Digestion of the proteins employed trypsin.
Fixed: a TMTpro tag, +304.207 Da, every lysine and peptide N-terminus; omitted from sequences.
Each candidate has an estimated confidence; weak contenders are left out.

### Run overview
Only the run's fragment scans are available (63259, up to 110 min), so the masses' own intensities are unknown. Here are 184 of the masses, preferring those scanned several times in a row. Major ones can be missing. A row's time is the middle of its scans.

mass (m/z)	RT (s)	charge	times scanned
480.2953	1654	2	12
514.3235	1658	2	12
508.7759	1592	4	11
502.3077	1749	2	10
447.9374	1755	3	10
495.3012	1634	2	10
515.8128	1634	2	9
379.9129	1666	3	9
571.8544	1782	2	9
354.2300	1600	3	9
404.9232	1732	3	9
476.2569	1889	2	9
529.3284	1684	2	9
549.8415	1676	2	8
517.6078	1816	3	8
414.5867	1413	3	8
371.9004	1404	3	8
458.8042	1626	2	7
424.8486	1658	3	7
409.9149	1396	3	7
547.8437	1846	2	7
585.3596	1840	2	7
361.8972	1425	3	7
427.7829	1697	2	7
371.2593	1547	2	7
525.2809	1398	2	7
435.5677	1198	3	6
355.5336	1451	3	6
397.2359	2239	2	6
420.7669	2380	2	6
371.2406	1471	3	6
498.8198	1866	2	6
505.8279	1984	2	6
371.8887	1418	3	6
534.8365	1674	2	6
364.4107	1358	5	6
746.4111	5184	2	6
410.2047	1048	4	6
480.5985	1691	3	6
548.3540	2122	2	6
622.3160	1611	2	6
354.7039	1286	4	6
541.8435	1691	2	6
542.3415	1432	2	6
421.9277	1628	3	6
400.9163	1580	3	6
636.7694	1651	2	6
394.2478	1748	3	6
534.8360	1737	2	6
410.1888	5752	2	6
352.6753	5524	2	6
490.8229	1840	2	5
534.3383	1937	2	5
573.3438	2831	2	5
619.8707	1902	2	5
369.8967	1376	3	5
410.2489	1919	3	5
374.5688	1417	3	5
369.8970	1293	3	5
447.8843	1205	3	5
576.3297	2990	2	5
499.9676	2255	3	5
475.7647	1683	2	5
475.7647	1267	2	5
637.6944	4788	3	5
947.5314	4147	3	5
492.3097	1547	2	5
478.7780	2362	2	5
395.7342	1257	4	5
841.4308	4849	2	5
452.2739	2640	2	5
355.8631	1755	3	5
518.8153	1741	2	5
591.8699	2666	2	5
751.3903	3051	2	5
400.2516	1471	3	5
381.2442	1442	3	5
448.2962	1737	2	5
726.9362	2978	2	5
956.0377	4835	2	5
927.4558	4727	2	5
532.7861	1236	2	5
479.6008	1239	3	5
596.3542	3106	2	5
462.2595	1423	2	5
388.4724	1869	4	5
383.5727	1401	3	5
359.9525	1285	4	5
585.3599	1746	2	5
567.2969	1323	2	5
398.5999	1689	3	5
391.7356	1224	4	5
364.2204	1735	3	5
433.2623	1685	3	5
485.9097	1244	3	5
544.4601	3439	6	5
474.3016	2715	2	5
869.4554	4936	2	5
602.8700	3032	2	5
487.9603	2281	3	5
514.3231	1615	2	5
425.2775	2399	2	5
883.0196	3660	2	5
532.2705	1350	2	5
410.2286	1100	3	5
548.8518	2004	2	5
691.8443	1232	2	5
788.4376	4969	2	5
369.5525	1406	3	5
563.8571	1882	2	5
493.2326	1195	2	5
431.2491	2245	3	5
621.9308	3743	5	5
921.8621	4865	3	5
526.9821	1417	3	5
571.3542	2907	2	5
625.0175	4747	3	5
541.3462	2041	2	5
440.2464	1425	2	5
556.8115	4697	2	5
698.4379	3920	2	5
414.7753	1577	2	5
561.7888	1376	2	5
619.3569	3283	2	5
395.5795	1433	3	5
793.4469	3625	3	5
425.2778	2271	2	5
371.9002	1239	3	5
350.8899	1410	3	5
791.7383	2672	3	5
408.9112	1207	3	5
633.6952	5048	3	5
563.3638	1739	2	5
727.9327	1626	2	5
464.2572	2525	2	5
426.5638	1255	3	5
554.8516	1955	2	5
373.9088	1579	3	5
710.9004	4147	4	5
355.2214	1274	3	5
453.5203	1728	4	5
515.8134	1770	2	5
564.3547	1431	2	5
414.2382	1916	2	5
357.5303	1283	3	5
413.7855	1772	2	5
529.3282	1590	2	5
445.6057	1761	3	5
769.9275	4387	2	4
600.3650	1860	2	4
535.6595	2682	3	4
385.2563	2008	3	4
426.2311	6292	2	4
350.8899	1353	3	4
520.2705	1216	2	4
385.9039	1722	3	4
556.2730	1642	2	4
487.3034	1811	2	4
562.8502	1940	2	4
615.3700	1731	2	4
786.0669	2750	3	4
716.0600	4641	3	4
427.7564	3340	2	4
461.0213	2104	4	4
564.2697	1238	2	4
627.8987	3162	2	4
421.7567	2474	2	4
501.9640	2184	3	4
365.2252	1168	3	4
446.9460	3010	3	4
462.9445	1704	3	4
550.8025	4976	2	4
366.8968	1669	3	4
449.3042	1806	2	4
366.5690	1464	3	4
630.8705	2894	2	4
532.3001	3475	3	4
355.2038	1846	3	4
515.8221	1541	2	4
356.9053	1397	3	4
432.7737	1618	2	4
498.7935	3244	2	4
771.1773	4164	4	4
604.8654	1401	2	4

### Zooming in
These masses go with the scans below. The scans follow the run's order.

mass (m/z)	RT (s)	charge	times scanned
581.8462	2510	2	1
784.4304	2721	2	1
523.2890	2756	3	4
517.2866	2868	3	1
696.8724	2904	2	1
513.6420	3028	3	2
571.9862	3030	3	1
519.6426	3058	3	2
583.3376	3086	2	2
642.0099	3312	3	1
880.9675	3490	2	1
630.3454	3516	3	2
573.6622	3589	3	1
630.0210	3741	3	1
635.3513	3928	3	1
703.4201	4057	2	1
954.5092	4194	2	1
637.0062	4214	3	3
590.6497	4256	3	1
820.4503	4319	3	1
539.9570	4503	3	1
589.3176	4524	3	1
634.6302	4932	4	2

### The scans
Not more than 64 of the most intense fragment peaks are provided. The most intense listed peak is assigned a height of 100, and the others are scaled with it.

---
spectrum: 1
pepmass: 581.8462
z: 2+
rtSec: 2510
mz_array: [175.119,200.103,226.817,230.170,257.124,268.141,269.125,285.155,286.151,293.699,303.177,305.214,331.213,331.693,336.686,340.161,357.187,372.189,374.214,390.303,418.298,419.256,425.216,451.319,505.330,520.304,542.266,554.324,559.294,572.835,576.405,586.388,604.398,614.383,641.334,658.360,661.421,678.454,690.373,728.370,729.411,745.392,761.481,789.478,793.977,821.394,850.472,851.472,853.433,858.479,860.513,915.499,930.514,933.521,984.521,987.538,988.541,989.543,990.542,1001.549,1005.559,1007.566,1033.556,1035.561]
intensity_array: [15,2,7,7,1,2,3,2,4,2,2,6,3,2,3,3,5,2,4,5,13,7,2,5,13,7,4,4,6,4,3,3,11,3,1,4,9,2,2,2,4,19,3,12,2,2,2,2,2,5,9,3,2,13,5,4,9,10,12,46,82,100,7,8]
Interpretation: LSVGQAQR
Confidence: very high, 99%
Annotated peaks: y1 at 175.119; y2 at 303.177; y3 at 374.214; y5 at 559.294; y6 at 658.360; y7 at 745.392; b1 at 418.298; b2 at 505.330; b3 at 604.398; b4 at 661.421; b5 at 789.478; b6 at 860.513; y2-17 at 286.151; y3-17 at 357.187; y5-17 at 542.266; y6-17 at 641.334; y7-17 at 728.370; b3-18 at 586.388; a1 at 390.303; a3 at 576.405; a5 at 761.481; parent-18(2+) at 572.835; internal-GQA at 257.124; internal-VGQ at 285.155; internal-SVGQ at 372.189; intact tag at 305.214

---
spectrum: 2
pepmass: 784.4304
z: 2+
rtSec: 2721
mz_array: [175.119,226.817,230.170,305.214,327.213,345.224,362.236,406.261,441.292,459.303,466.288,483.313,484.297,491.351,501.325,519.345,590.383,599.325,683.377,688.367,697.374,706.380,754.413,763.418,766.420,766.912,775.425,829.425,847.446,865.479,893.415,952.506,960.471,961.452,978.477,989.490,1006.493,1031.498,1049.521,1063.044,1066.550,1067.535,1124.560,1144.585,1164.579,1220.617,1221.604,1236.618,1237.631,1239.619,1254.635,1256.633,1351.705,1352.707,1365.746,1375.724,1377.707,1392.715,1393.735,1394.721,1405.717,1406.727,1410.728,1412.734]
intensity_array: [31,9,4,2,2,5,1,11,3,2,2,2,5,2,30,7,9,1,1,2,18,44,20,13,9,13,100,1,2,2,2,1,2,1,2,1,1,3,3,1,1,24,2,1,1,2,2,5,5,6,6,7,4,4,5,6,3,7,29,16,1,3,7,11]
Interpretation: TIAMGSSDGLRR
Confidence: very high, 99%
Annotated peaks: y1 at 175.119; y4 at 501.325; y8 at 847.446; y9 at 978.477; y10 at 1049.521; b1 at 406.261; b2 at 519.345; b3 at 590.383; b6 at 865.479; b7 at 952.506; b8 at 1067.535; b9 at 1124.560; b10 at 1237.631; b11 at 1393.735; b11(2+) at 697.374; y4-18 at 483.313; y4-17 at 484.297; y5-17 at 599.325; y8-18 at 829.425; y9-18 at 960.471; y9-17 at 961.452; y10-18 at 1031.498; y11-18 at 1144.585; b11-18 at 1375.724; b11-18(2+) at 688.367; a2 at 491.351; a11 at 1365.746; parent-18(2+) at 775.425; internal-GLR at 327.213; intact tag at 305.214

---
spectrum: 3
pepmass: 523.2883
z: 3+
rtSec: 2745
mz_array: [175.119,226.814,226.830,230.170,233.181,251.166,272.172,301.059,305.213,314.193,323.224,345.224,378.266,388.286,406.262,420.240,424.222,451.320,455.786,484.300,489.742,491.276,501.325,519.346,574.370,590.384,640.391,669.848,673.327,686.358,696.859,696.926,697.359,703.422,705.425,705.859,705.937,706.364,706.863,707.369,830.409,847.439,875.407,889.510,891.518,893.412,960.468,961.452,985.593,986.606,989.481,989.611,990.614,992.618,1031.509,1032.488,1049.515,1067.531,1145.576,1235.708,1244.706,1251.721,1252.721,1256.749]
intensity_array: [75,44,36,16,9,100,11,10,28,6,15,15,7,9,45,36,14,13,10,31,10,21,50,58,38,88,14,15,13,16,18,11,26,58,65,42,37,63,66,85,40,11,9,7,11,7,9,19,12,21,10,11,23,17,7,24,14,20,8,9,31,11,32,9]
Same neutral mass as scan 2, at another charge and at about the same time. Recurring here: scan 2's b1, b2, b3, b8, y1, y4, y8 and y10.
Interpretation: TIAMGSSDGLRR
Confidence: very high, 99%
Annotated peaks: y1 at 175.119; y4 at 501.325; y4(2+) at 251.166; y8 at 847.439; y8(2+) at 424.222; y9(2+) at 489.742; y10 at 1049.515; b1 at 406.262; b2 at 519.346; b3 at 590.384; b8 at 1067.531; y2-17 at 314.193; y4-17 at 484.300; y6-17 at 686.358; y8-17 at 830.409; y9-18 at 960.468; y9-17 at 961.452; y10-18 at 1031.509; y10-17 at 1032.488; y11-17 at 1145.576; a1 at 378.266; intact tag at 305.213

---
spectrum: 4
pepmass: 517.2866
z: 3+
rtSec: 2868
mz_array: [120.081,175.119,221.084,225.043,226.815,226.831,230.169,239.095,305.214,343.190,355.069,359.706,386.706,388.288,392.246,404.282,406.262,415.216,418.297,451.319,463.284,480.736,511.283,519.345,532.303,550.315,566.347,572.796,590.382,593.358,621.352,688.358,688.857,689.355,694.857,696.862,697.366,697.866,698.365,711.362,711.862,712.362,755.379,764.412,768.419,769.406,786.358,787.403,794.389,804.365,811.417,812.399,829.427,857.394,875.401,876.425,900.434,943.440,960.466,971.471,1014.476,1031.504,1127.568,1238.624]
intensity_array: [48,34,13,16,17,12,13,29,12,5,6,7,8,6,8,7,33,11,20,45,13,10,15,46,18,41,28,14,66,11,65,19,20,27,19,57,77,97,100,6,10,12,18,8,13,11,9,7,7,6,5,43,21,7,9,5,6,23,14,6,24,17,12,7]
Against scan 3, the neutral mass is about 18.01 Da lighter. Recurring here: that scan's b1, b2, b3 and y1. Shifted by that mass, divided by the ion's charge: scan 3's y8 to 829.427, y8(2+) to 415.216, y9(2+) to 480.736, y10 to 1031.504.
Interpretation: TIAMGSSD(-h2o)GLRR
Confidence: low, 55%
Other contenders: TIAMGSS(-h2o)DGLRR [very low, 30%]
The peaks do not settle the modification site.
Annotated peaks under the best match: y1 at 175.119; y6(2+) at 343.190; y7(2+) at 386.706; y8 at 829.427; y8(2+) at 415.216; y9 at 960.466; y9(2+) at 480.736; y10 at 1031.504; y11(2+) at 572.796; b1 at 406.262; b2 at 519.345; b3 at 590.382; y7-17 at 755.379; y8-18 at 811.417; y8-17 at 812.399; y9-17 at 943.440; y10-17 at 1014.476; y11-17 at 1127.568; parent-18(3+) at 511.283; intact tag at 305.214

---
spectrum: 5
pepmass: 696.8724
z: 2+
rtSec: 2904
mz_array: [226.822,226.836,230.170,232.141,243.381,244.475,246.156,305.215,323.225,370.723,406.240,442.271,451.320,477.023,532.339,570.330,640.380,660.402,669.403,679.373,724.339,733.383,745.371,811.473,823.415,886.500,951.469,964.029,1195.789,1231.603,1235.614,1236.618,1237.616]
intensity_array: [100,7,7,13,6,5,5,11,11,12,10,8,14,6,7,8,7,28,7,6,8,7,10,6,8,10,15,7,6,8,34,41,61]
Interpretation: HQVAAFMER
Confidence: very high, 99%
Annotated peaks: y6 at 724.339; y7 at 823.415; y8 at 951.469; b1 at 442.271; b2 at 570.330; b3 at 669.403; b4(2+) at 370.723; b5 at 811.473; b5(2+) at 406.240; intact tag at 305.215

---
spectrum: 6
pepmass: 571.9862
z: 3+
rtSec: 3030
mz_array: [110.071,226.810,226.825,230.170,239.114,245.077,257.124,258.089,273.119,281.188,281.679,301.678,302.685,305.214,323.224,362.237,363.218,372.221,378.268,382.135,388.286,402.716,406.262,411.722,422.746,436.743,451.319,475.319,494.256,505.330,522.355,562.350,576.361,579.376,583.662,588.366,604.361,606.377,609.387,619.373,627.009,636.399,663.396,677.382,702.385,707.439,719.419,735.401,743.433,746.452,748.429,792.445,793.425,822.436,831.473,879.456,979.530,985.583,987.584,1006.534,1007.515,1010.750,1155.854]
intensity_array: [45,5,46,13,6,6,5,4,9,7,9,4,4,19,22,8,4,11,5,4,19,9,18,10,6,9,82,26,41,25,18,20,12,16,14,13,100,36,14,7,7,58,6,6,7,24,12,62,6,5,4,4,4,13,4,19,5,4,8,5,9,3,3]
Interpretation: GLEMSGQAGQK
Confidence: very high, 99%
Annotated peaks: y1 at 451.319; y2 at 579.376; y3 at 636.399; y4 at 707.439; b1 at 362.237; b2 at 475.319; b3 at 604.361; b4 at 735.401; b5 at 822.436; b6 at 879.456; b7 at 1007.515; y2-17 at 562.350; y2-17(2+) at 281.679; y3-17 at 619.373; a3 at 576.361; internal-GQA at 257.124; internal-SGQ at 273.119; intact tag at 305.214

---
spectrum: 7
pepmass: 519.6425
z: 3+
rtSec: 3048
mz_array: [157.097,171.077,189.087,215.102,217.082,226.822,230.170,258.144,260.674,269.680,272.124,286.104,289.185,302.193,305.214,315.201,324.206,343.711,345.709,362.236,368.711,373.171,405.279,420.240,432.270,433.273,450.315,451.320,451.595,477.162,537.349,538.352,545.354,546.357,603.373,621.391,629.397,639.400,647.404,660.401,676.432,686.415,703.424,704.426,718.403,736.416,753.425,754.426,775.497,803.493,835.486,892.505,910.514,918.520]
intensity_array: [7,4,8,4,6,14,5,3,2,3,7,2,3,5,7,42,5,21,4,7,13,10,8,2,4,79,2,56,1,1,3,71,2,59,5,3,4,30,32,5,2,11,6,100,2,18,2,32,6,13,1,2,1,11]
Interpretation: GAITGVDTSK
Confidence: very high, 99%
Annotated peaks: y1 at 451.320; y2 at 538.352; y2(2+) at 269.680; y3 at 639.400; y4 at 754.426; y6 at 910.514; b1 at 362.236; b2 at 433.273; b3 at 546.357; b4 at 647.404; b5 at 704.426; b6 at 803.493; b7 at 918.520; y2-18(2+) at 260.674; y3-18 at 621.391; y4-18 at 736.416; y4-18(2+) at 368.711; y5-18 at 835.486; y6-18 at 892.505; b4-18 at 629.397; b5-18 at 686.415; a2 at 405.279; a5 at 676.432; a6 at 775.497; internal-GV at 157.097; internal-TS-18 at 171.077; internal-TS at 189.087; internal-VD at 215.102; internal-DT at 217.082; internal-TGV at 258.144; internal-GVD at 272.124; internal-TGVD at 373.171; intact tag at 305.214

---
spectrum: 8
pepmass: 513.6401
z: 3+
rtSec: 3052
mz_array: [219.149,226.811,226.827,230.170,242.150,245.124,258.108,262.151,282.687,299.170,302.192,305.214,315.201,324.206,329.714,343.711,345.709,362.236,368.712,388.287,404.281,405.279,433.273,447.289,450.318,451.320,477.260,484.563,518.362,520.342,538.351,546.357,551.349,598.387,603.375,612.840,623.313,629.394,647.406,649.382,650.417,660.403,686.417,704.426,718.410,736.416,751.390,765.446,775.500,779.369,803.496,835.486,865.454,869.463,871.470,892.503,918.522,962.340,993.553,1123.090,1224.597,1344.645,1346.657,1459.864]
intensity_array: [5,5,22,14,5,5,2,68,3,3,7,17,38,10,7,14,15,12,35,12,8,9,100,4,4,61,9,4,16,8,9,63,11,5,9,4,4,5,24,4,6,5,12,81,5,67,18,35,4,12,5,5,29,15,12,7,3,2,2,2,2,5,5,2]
Against scan 7, the neutral mass is about 18.01 Da lighter. Shared peaks include that scan's b2, b3, b4, b5, b6, b7, y1 and y2. Shifted by that mass: scan 7's y4 to 736.416, y6 to 892.503.
Interpretation: GAITGVDT(-h2o)SK
Confidence: high, 85%
Other contenders: GAITGVDTS(-h2o)K [very low, 5%]
The peaks do not settle the modification site.
Annotated peaks under the best match: y1 at 451.320; y2 at 538.351; y4 at 736.416; y4(2+) at 368.712; y5 at 835.486; y6 at 892.503; y7 at 993.553; b1 at 362.236; b2 at 433.273; b3 at 546.357; b4 at 647.406; b5 at 704.426; b6 at 803.496; b7 at 918.522; y2-18 at 520.342; y3-18 at 603.375; y3-18(2+) at 302.192; y4-18 at 718.410; b4-18 at 629.394; b5-18 at 686.417; a2 at 405.279; a3 at 518.362; a6 at 775.500; intact tag at 305.214

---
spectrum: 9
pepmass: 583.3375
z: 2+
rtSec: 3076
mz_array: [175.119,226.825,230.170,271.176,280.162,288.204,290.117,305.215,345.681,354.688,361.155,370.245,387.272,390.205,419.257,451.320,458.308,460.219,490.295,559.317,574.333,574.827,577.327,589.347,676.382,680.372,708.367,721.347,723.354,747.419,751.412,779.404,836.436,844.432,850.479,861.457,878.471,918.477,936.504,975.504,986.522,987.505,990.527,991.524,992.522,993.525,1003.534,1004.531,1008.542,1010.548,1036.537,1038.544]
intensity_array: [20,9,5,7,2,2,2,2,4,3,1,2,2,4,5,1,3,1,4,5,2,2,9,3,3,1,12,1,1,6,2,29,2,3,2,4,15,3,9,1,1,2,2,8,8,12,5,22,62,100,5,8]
Interpretation: NASMAVLR
Confidence: very high, 99%
Annotated peaks: y1 at 175.119; y2 at 288.204; y3 at 387.272; y4 at 458.308; y5 at 589.347; y6 at 676.382; y7 at 747.419; b1 at 419.257; b2 at 490.295; b3 at 577.327; b4 at 708.367; b5 at 779.404; b6 at 878.471; y2-17 at 271.176; y3-17 at 370.245; b3-18 at 559.317; a4 at 680.372; a5 at 751.412; a6 at 850.479; parent-18(2+) at 574.333; parent-17(2+) at 574.827; internal-ASM at 290.117; internal-ASMA at 361.155; intact tag at 305.215

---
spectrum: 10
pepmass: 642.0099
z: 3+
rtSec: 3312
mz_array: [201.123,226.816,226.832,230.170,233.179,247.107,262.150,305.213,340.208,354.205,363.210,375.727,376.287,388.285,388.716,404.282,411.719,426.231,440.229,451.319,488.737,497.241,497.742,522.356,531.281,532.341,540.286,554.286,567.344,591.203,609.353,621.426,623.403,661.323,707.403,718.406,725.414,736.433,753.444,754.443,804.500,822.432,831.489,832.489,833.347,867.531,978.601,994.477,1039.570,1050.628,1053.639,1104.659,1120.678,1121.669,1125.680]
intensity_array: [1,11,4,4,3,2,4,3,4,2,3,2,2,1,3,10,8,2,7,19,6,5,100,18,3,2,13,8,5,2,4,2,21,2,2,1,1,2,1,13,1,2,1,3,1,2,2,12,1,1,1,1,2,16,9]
Interpretation: VYM(ox)GNGDIMTAK
Confidence: very high, 99%
Annotated peaks: y1 at 451.319; y2 at 522.356; y3 at 623.403; y4 at 754.443; y5 at 867.531; y7 at 1039.570; b1 at 404.282; b2 at 567.344; y4-18 at 736.433; b4-64 at 707.403; a1 at 376.287; intact tag at 305.213

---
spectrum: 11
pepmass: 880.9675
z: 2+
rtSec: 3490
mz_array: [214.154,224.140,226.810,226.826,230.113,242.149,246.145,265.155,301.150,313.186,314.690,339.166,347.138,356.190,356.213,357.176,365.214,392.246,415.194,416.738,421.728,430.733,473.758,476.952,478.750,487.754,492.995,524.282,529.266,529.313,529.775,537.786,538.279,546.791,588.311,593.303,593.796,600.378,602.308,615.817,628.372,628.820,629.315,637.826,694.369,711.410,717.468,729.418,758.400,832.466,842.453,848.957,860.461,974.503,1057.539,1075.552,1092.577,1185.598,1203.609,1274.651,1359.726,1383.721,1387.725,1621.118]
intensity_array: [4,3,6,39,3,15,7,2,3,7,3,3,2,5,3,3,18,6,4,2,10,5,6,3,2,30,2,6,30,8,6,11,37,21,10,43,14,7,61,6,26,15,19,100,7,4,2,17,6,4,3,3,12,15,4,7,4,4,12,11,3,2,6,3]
Interpretation: SHVTMNTQALQLN
Confidence: very high, 99%
Annotated peaks: y2 at 246.145; b1 at 392.246; b3 at 628.372; b4 at 729.418; b5 at 860.461; b6 at 974.503; b6(2+) at 487.754; b7 at 1075.552; b7(2+) at 538.279; b8 at 1203.609; b8(2+) at 602.308; b9 at 1274.651; b9(2+) at 637.826; b10 at 1387.725; b10(2+) at 694.369; b11(2+) at 758.400; y3-18 at 356.190; y3-17 at 357.176; b4-18 at 711.410; b5-18 at 842.453; b6-18(2+) at 478.750; b7-18 at 1057.539; b8-18 at 1185.598; b8-18(2+) at 593.303; b8-17(2+) at 593.796; b9-18(2+) at 628.820; b9-17(2+) at 629.315; a3 at 600.378; a5 at 832.466; a10 at 1359.726; internal-LQ-28 at 214.154; internal-TQ at 230.113; internal-LQ at 242.149; internal-TQA at 301.150; internal-QAL at 313.186; internal-TMN at 347.138; internal-NTQA at 415.194

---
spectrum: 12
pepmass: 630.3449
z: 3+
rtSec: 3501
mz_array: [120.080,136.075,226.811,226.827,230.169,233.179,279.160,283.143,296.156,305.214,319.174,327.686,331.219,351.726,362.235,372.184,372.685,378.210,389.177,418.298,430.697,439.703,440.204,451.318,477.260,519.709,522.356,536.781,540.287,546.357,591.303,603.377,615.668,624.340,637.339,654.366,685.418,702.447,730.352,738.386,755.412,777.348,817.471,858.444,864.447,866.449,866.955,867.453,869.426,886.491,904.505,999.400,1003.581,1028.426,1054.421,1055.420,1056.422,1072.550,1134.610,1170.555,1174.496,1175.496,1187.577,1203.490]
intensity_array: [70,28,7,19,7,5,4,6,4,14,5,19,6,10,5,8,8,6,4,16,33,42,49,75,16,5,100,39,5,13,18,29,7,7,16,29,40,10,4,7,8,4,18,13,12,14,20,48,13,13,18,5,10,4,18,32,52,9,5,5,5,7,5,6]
Interpretation: LQGVDSVMTPPERR
Confidence: very high, 99%
Annotated peaks: y2 at 331.219; y4(2+) at 279.160; y5 at 654.366; y5(2+) at 327.686; y6 at 755.412; y6(2+) at 378.210; y9 at 1072.550; y9(2+) at 536.781; y10 at 1187.577; b1 at 418.298; b2 at 546.357; b3 at 603.377; b4 at 702.447; b5 at 817.471; b6 at 904.505; b8 at 1134.610; y4-17 at 540.287; y5-17 at 637.339; y5-17(2+) at 319.174; y6-17 at 738.386; y7-17 at 869.426; y10-17 at 1170.555; b4-17 at 685.418; b6-18 at 886.491; parent-18(3+) at 624.340; intact tag at 305.214

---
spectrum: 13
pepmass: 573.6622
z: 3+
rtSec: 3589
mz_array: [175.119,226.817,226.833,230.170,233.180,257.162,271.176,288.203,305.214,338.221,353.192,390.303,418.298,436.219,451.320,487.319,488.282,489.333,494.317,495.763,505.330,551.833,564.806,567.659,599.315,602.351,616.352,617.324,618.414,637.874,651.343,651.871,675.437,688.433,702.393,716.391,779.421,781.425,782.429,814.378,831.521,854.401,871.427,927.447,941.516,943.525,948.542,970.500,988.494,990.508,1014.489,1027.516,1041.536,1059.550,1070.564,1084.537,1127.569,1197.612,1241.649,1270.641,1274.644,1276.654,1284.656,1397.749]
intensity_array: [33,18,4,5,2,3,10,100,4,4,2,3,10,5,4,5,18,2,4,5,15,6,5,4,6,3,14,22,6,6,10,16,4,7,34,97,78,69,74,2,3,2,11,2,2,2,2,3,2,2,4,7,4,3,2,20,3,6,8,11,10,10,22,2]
Interpretation: ISLGGVRDEAEIR
Confidence: very high, 99%
Annotated peaks: y1 at 175.119; y2 at 288.203; y4 at 488.282; y5 at 617.324; y12(2+) at 651.343; b1 at 418.298; b2 at 505.330; b3 at 618.414; b4 at 675.437; b6 at 831.521; b7(2+) at 494.317; b8(2+) at 551.833; b9(2+) at 616.352; b10(2+) at 651.871; b11(2+) at 716.391; y2-17 at 271.176; y5-18 at 599.315; y7-17 at 871.427; y7-17(2+) at 436.219; y8-17 at 970.500; y9-17 at 1027.516; y10-17 at 1084.537; y11-17 at 1197.612; y12-17 at 1284.656; b2-18 at 487.319; a1 at 390.303; parent-18(3+) at 567.659; intact tag at 305.214

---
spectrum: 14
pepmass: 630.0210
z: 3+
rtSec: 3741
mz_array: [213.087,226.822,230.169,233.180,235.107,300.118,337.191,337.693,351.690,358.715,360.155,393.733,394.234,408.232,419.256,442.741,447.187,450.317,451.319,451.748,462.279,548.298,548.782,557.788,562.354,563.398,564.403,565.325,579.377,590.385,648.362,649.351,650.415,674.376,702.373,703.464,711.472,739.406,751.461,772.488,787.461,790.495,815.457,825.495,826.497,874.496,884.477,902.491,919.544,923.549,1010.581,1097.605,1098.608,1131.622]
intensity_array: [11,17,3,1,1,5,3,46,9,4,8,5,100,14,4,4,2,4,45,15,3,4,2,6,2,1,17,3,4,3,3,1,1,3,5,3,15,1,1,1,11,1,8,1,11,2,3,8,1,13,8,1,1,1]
Interpretation: NLNTMSMEVIK
Confidence: high, 95%
Annotated peaks: y1 at 451.319; y2 at 564.403; y5 at 923.549; y5(2+) at 462.279; y6 at 1010.581; b1 at 419.256; internal-MEV at 360.155; internal-SMEV at 447.187

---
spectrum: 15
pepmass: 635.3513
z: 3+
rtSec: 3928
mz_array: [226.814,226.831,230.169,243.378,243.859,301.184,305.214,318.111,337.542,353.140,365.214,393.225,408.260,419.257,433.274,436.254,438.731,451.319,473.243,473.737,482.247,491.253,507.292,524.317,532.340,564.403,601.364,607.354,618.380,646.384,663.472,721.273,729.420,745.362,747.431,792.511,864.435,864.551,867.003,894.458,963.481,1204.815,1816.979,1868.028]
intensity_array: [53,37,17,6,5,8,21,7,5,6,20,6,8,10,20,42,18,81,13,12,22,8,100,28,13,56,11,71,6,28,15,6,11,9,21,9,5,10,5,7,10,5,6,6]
Against scan 14, the neutral mass is about 15.99 Da heavier. Recurring here: that scan's b1, y1 and y2.
Interpretation: NLNTM(ox)SMEVIK
Confidence: very high, 99%
Annotated peaks: y1 at 451.319; y2 at 564.403; y3 at 663.472; y4 at 792.511; b1 at 419.257; b2 at 532.340; b3 at 646.384; b4 at 747.431; b5 at 894.458; b4-18 at 729.420; b6-18 at 963.481; internal-MEVI at 473.243; intact tag at 305.214

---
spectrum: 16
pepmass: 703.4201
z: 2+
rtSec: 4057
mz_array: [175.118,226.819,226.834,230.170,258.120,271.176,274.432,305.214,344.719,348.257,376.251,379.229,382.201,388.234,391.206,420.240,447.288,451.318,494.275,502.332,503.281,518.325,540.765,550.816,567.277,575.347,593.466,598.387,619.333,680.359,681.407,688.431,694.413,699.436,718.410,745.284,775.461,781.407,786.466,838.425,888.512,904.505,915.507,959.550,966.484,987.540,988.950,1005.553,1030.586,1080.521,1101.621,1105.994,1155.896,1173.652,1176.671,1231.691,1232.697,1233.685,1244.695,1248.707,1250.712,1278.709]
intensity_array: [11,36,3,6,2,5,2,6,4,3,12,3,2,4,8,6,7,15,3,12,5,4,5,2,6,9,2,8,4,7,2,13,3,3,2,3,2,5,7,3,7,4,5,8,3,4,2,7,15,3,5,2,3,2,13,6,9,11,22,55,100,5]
Interpretation: AAAGISETLLR
Confidence: very high, 99%
Annotated peaks: y1 at 175.118; y4 at 502.332; y6 at 718.410; y8 at 888.512; y9 at 959.550; y10 at 1030.586; b1 at 376.251; b2 at 447.288; b3 at 518.325; b4 at 575.347; b5 at 688.431; b6 at 775.461; b7 at 904.505; b8 at 1005.553; y2-17 at 271.176; b8-18 at 987.540; a1 at 348.257; parent-18(2+) at 694.413; intact tag at 305.214

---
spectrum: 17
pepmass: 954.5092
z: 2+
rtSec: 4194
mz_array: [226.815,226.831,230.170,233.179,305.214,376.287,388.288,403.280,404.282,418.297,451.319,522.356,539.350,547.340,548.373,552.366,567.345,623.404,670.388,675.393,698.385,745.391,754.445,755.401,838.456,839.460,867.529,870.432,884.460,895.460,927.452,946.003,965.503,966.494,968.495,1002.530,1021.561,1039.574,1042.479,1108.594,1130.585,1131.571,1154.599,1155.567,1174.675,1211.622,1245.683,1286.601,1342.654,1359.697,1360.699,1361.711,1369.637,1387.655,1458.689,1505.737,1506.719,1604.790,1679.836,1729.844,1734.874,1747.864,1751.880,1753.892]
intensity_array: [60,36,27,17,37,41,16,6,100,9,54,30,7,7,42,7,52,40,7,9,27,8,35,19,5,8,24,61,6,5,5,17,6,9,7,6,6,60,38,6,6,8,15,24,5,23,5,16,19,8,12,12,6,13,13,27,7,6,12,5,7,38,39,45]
Against scan 10, the neutral mass is about 16.00 Da lighter. The peaks in common include scan 10's b1, b2, y1, y2, y3, y4, y5 and y7.
Interpretation: VYMGNGDIMTAK
Confidence: very high, 99%
Annotated peaks: y1 at 451.319; y2 at 522.356; y3 at 623.404; y4 at 754.445; y5 at 867.529; y7 at 1039.574; b1 at 404.282; b2 at 567.345; b3 at 698.385; b4 at 755.401; y7-18 at 1021.561; b10-17 at 1369.637; a1 at 376.287; a2 at 539.350; a3 at 670.388; parent-17(2+) at 946.003; intact tag at 305.214

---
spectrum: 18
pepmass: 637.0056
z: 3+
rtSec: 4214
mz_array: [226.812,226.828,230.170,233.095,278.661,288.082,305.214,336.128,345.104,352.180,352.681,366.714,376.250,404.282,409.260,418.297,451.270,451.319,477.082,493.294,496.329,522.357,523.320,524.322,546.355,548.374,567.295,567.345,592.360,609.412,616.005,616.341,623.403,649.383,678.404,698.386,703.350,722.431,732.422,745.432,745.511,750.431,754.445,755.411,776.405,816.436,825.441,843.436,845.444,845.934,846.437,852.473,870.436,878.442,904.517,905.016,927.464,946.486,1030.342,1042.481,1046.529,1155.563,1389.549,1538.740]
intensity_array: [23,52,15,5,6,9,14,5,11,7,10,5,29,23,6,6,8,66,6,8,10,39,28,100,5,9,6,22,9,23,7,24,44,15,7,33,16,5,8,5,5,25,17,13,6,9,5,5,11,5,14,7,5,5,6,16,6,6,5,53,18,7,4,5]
Compared with scan 17, this peptide measures about 0.99 Da heavier. Recurring here: scan 17's b1, b2, b3, b4, y1, y2, y3 and y4.
Interpretation: VYMGN(deam)GDIMTAK
Confidence: very high, 99%
Annotated peaks: y1 at 451.319; y2 at 522.357; y3 at 623.403; y4 at 754.445; b1 at 404.282; b2 at 567.345; b3 at 698.386; b4 at 755.411; b5 at 870.436; b6 at 927.464; b7 at 1042.481; b8 at 1155.563; internal-N(deam)GD at 288.082; internal-GN(deam)GD at 345.104; intact tag at 305.214

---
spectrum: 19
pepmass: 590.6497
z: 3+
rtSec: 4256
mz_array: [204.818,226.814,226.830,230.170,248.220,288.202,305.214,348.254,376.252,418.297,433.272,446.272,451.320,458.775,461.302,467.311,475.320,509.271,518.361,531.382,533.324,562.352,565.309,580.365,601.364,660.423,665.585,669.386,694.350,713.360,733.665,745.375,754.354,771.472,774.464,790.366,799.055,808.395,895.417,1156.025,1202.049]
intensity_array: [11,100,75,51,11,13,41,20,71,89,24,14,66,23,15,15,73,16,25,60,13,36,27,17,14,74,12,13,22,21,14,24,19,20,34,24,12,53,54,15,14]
Interpretation: LLENTSNESW(kyn)LR
Confidence: high, 85%
Annotated peaks: y2 at 288.202; y4 at 565.309; y5 at 694.350; y6 at 808.395; y7 at 895.417; b1 at 418.297; b2 at 531.382; b3 at 660.423; b4 at 774.464; intact tag at 305.214

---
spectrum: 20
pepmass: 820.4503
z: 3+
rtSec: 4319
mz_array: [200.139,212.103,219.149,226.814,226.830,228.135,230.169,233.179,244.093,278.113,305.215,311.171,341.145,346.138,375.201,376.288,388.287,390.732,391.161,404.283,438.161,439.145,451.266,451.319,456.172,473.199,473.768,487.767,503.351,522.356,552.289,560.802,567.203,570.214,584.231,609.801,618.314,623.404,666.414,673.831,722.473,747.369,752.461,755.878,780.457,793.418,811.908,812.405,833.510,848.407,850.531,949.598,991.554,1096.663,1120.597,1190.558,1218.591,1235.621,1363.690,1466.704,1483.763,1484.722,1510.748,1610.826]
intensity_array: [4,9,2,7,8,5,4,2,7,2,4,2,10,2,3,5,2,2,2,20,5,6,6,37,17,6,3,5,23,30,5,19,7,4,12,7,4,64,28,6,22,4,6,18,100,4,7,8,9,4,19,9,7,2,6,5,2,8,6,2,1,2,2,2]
Interpretation: VVYNPNEDQFVQVTAK
Confidence: very high, 99%
Annotated peaks: y1 at 451.319; y2 at 522.356; y3 at 623.404; y4 at 722.473; y5 at 850.531; y6 at 949.598; y7 at 1096.663; b1 at 404.283; b2 at 503.351; b3 at 666.414; b4 at 780.457; b6 at 991.554; b7 at 1120.597; b8 at 1235.621; b9 at 1363.690; b10 at 1510.748; y5-17 at 833.510; b8-17 at 1218.591; a1 at 376.288; a4 at 752.461; internal-VQ-28 at 200.139; internal-NP at 212.103; internal-VQ at 228.135; internal-NE at 244.093; internal-YN at 278.113; internal-PNE at 341.145; internal-QFV at 375.201; internal-DQF at 391.161; internal-PNED at 456.172; internal-PNEDQ at 584.231; intact tag at 305.215

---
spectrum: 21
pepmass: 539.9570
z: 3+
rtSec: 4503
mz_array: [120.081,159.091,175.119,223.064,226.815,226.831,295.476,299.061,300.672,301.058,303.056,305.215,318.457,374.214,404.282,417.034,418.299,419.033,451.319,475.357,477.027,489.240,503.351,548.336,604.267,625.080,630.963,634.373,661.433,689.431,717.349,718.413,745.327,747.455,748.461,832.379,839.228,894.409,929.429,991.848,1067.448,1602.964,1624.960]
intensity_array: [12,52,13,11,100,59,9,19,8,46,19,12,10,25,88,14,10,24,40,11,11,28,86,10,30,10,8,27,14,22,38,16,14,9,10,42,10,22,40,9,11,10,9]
Interpretation: VVWPDLDDAQR
Confidence: very high, 99%
Annotated peaks: y1 at 175.119; y3 at 374.214; y4 at 489.240; y5 at 604.267; y6 at 717.349; y7 at 832.379; y8 at 929.429; b1 at 404.282; b2 at 503.351; b3 at 689.431; a2 at 475.357; a3 at 661.433; imm W at 159.091; intact tag at 305.215

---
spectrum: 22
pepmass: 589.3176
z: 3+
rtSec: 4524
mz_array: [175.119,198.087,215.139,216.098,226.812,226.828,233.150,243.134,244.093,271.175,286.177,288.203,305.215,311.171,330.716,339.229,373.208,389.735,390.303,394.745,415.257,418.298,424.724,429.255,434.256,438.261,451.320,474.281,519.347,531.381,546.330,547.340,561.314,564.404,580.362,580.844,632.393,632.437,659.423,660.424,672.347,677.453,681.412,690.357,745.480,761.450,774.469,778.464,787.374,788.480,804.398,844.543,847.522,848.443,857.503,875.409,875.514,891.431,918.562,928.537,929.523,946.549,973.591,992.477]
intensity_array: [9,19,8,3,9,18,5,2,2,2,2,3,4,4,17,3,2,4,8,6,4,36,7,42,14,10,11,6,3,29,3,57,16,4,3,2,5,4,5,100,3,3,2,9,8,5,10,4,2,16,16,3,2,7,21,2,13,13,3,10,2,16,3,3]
Against scan 19, this peptide measures about 4.00 Da lighter. Recurring here: scan 19's b1, b2, b3, b4 and y2. Shifted by that mass: that scan's y4 to 561.314, y5 to 690.357, y6 to 804.398, y7 to 891.431.
Interpretation: LLENTSNESWLR
Confidence: very high, 99%
Annotated peaks: y1 at 175.119; y2 at 288.203; y3 at 474.281; y4 at 561.314; y5 at 690.357; y6 at 804.398; y7 at 891.431; y8 at 992.477; b1 at 418.298; b2 at 531.381; b3 at 660.424; b4 at 774.469; b5 at 875.514; y2-17 at 271.175; y5-18 at 672.347; y6-17 at 787.374; b5-18 at 857.503; a1 at 390.303; a5 at 847.522; internal-NT-18 at 198.087; internal-LE-28 at 215.139; internal-NT at 216.098; internal-LE at 243.134; internal-EN at 244.093; intact tag at 305.215

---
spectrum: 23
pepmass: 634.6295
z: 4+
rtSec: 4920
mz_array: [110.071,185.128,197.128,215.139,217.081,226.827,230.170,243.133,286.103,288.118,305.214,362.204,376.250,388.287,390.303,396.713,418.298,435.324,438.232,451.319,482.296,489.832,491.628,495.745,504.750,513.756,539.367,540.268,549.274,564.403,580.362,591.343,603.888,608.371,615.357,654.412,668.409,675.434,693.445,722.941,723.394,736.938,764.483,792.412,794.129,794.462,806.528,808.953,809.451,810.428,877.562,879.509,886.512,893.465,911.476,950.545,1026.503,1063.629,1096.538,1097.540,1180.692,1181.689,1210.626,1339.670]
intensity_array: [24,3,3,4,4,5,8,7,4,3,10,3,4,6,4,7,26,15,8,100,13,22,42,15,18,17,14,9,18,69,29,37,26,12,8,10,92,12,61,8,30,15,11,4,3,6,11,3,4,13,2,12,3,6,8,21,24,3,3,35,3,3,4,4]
Interpretation: AVAKVEEHIADALEK
Confidence: very high, 99%
Annotated peaks: y1 at 451.319; y2 at 580.362; y3 at 693.445; y4 at 764.483; y5 at 879.509; y6 at 950.545; y7 at 1063.629; b1 at 376.250; b4(2+) at 489.832; b5(2+) at 539.367; b6(2+) at 603.888; b7(2+) at 668.409; b8(2+) at 736.938; b8(3+) at 491.628; b11(2+) at 886.512; b11(3+) at 591.343; y3-18 at 675.434; internal-IA at 185.128; internal-LE-28 at 215.139; internal-LE at 243.133; imm H at 110.071; intact tag at 305.214

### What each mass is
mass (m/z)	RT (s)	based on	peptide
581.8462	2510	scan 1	LSVGQAQR
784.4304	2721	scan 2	TIAMGSSDGLRR
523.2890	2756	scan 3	TIAMGSSDGLRR
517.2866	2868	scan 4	TIAMGSSD(-h2o)GLRR (uncertain)
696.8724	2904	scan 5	HQVAAFMER
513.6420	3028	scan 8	GAITGVDT(-h2o)SK (site uncertain)
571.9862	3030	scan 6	GLEMSGQAGQK
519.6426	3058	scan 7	GAITGVDTSK
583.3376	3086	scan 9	NASMAVLR
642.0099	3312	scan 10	VYM(ox)GNGDIMTAK
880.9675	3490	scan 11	SHVTMNTQALQLN
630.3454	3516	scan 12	LQGVDSVMTPPERR
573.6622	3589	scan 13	ISLGGVRDEAEIR
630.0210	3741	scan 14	NLNTMSMEVIK
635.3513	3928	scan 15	NLNTM(ox)SMEVIK
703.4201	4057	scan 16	AAAGISETLLR
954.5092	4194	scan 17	VYMGNGDIMTAK
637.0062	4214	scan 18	VYMGN(deam)GDIMTAK
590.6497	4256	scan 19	LLENTSNESW(kyn)LR
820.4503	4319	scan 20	VVYNPNEDQFVQVTAK
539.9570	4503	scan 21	VVWPDLDDAQR
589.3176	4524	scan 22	LLENTSNESWLR
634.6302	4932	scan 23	AVAKVEEHIADALEK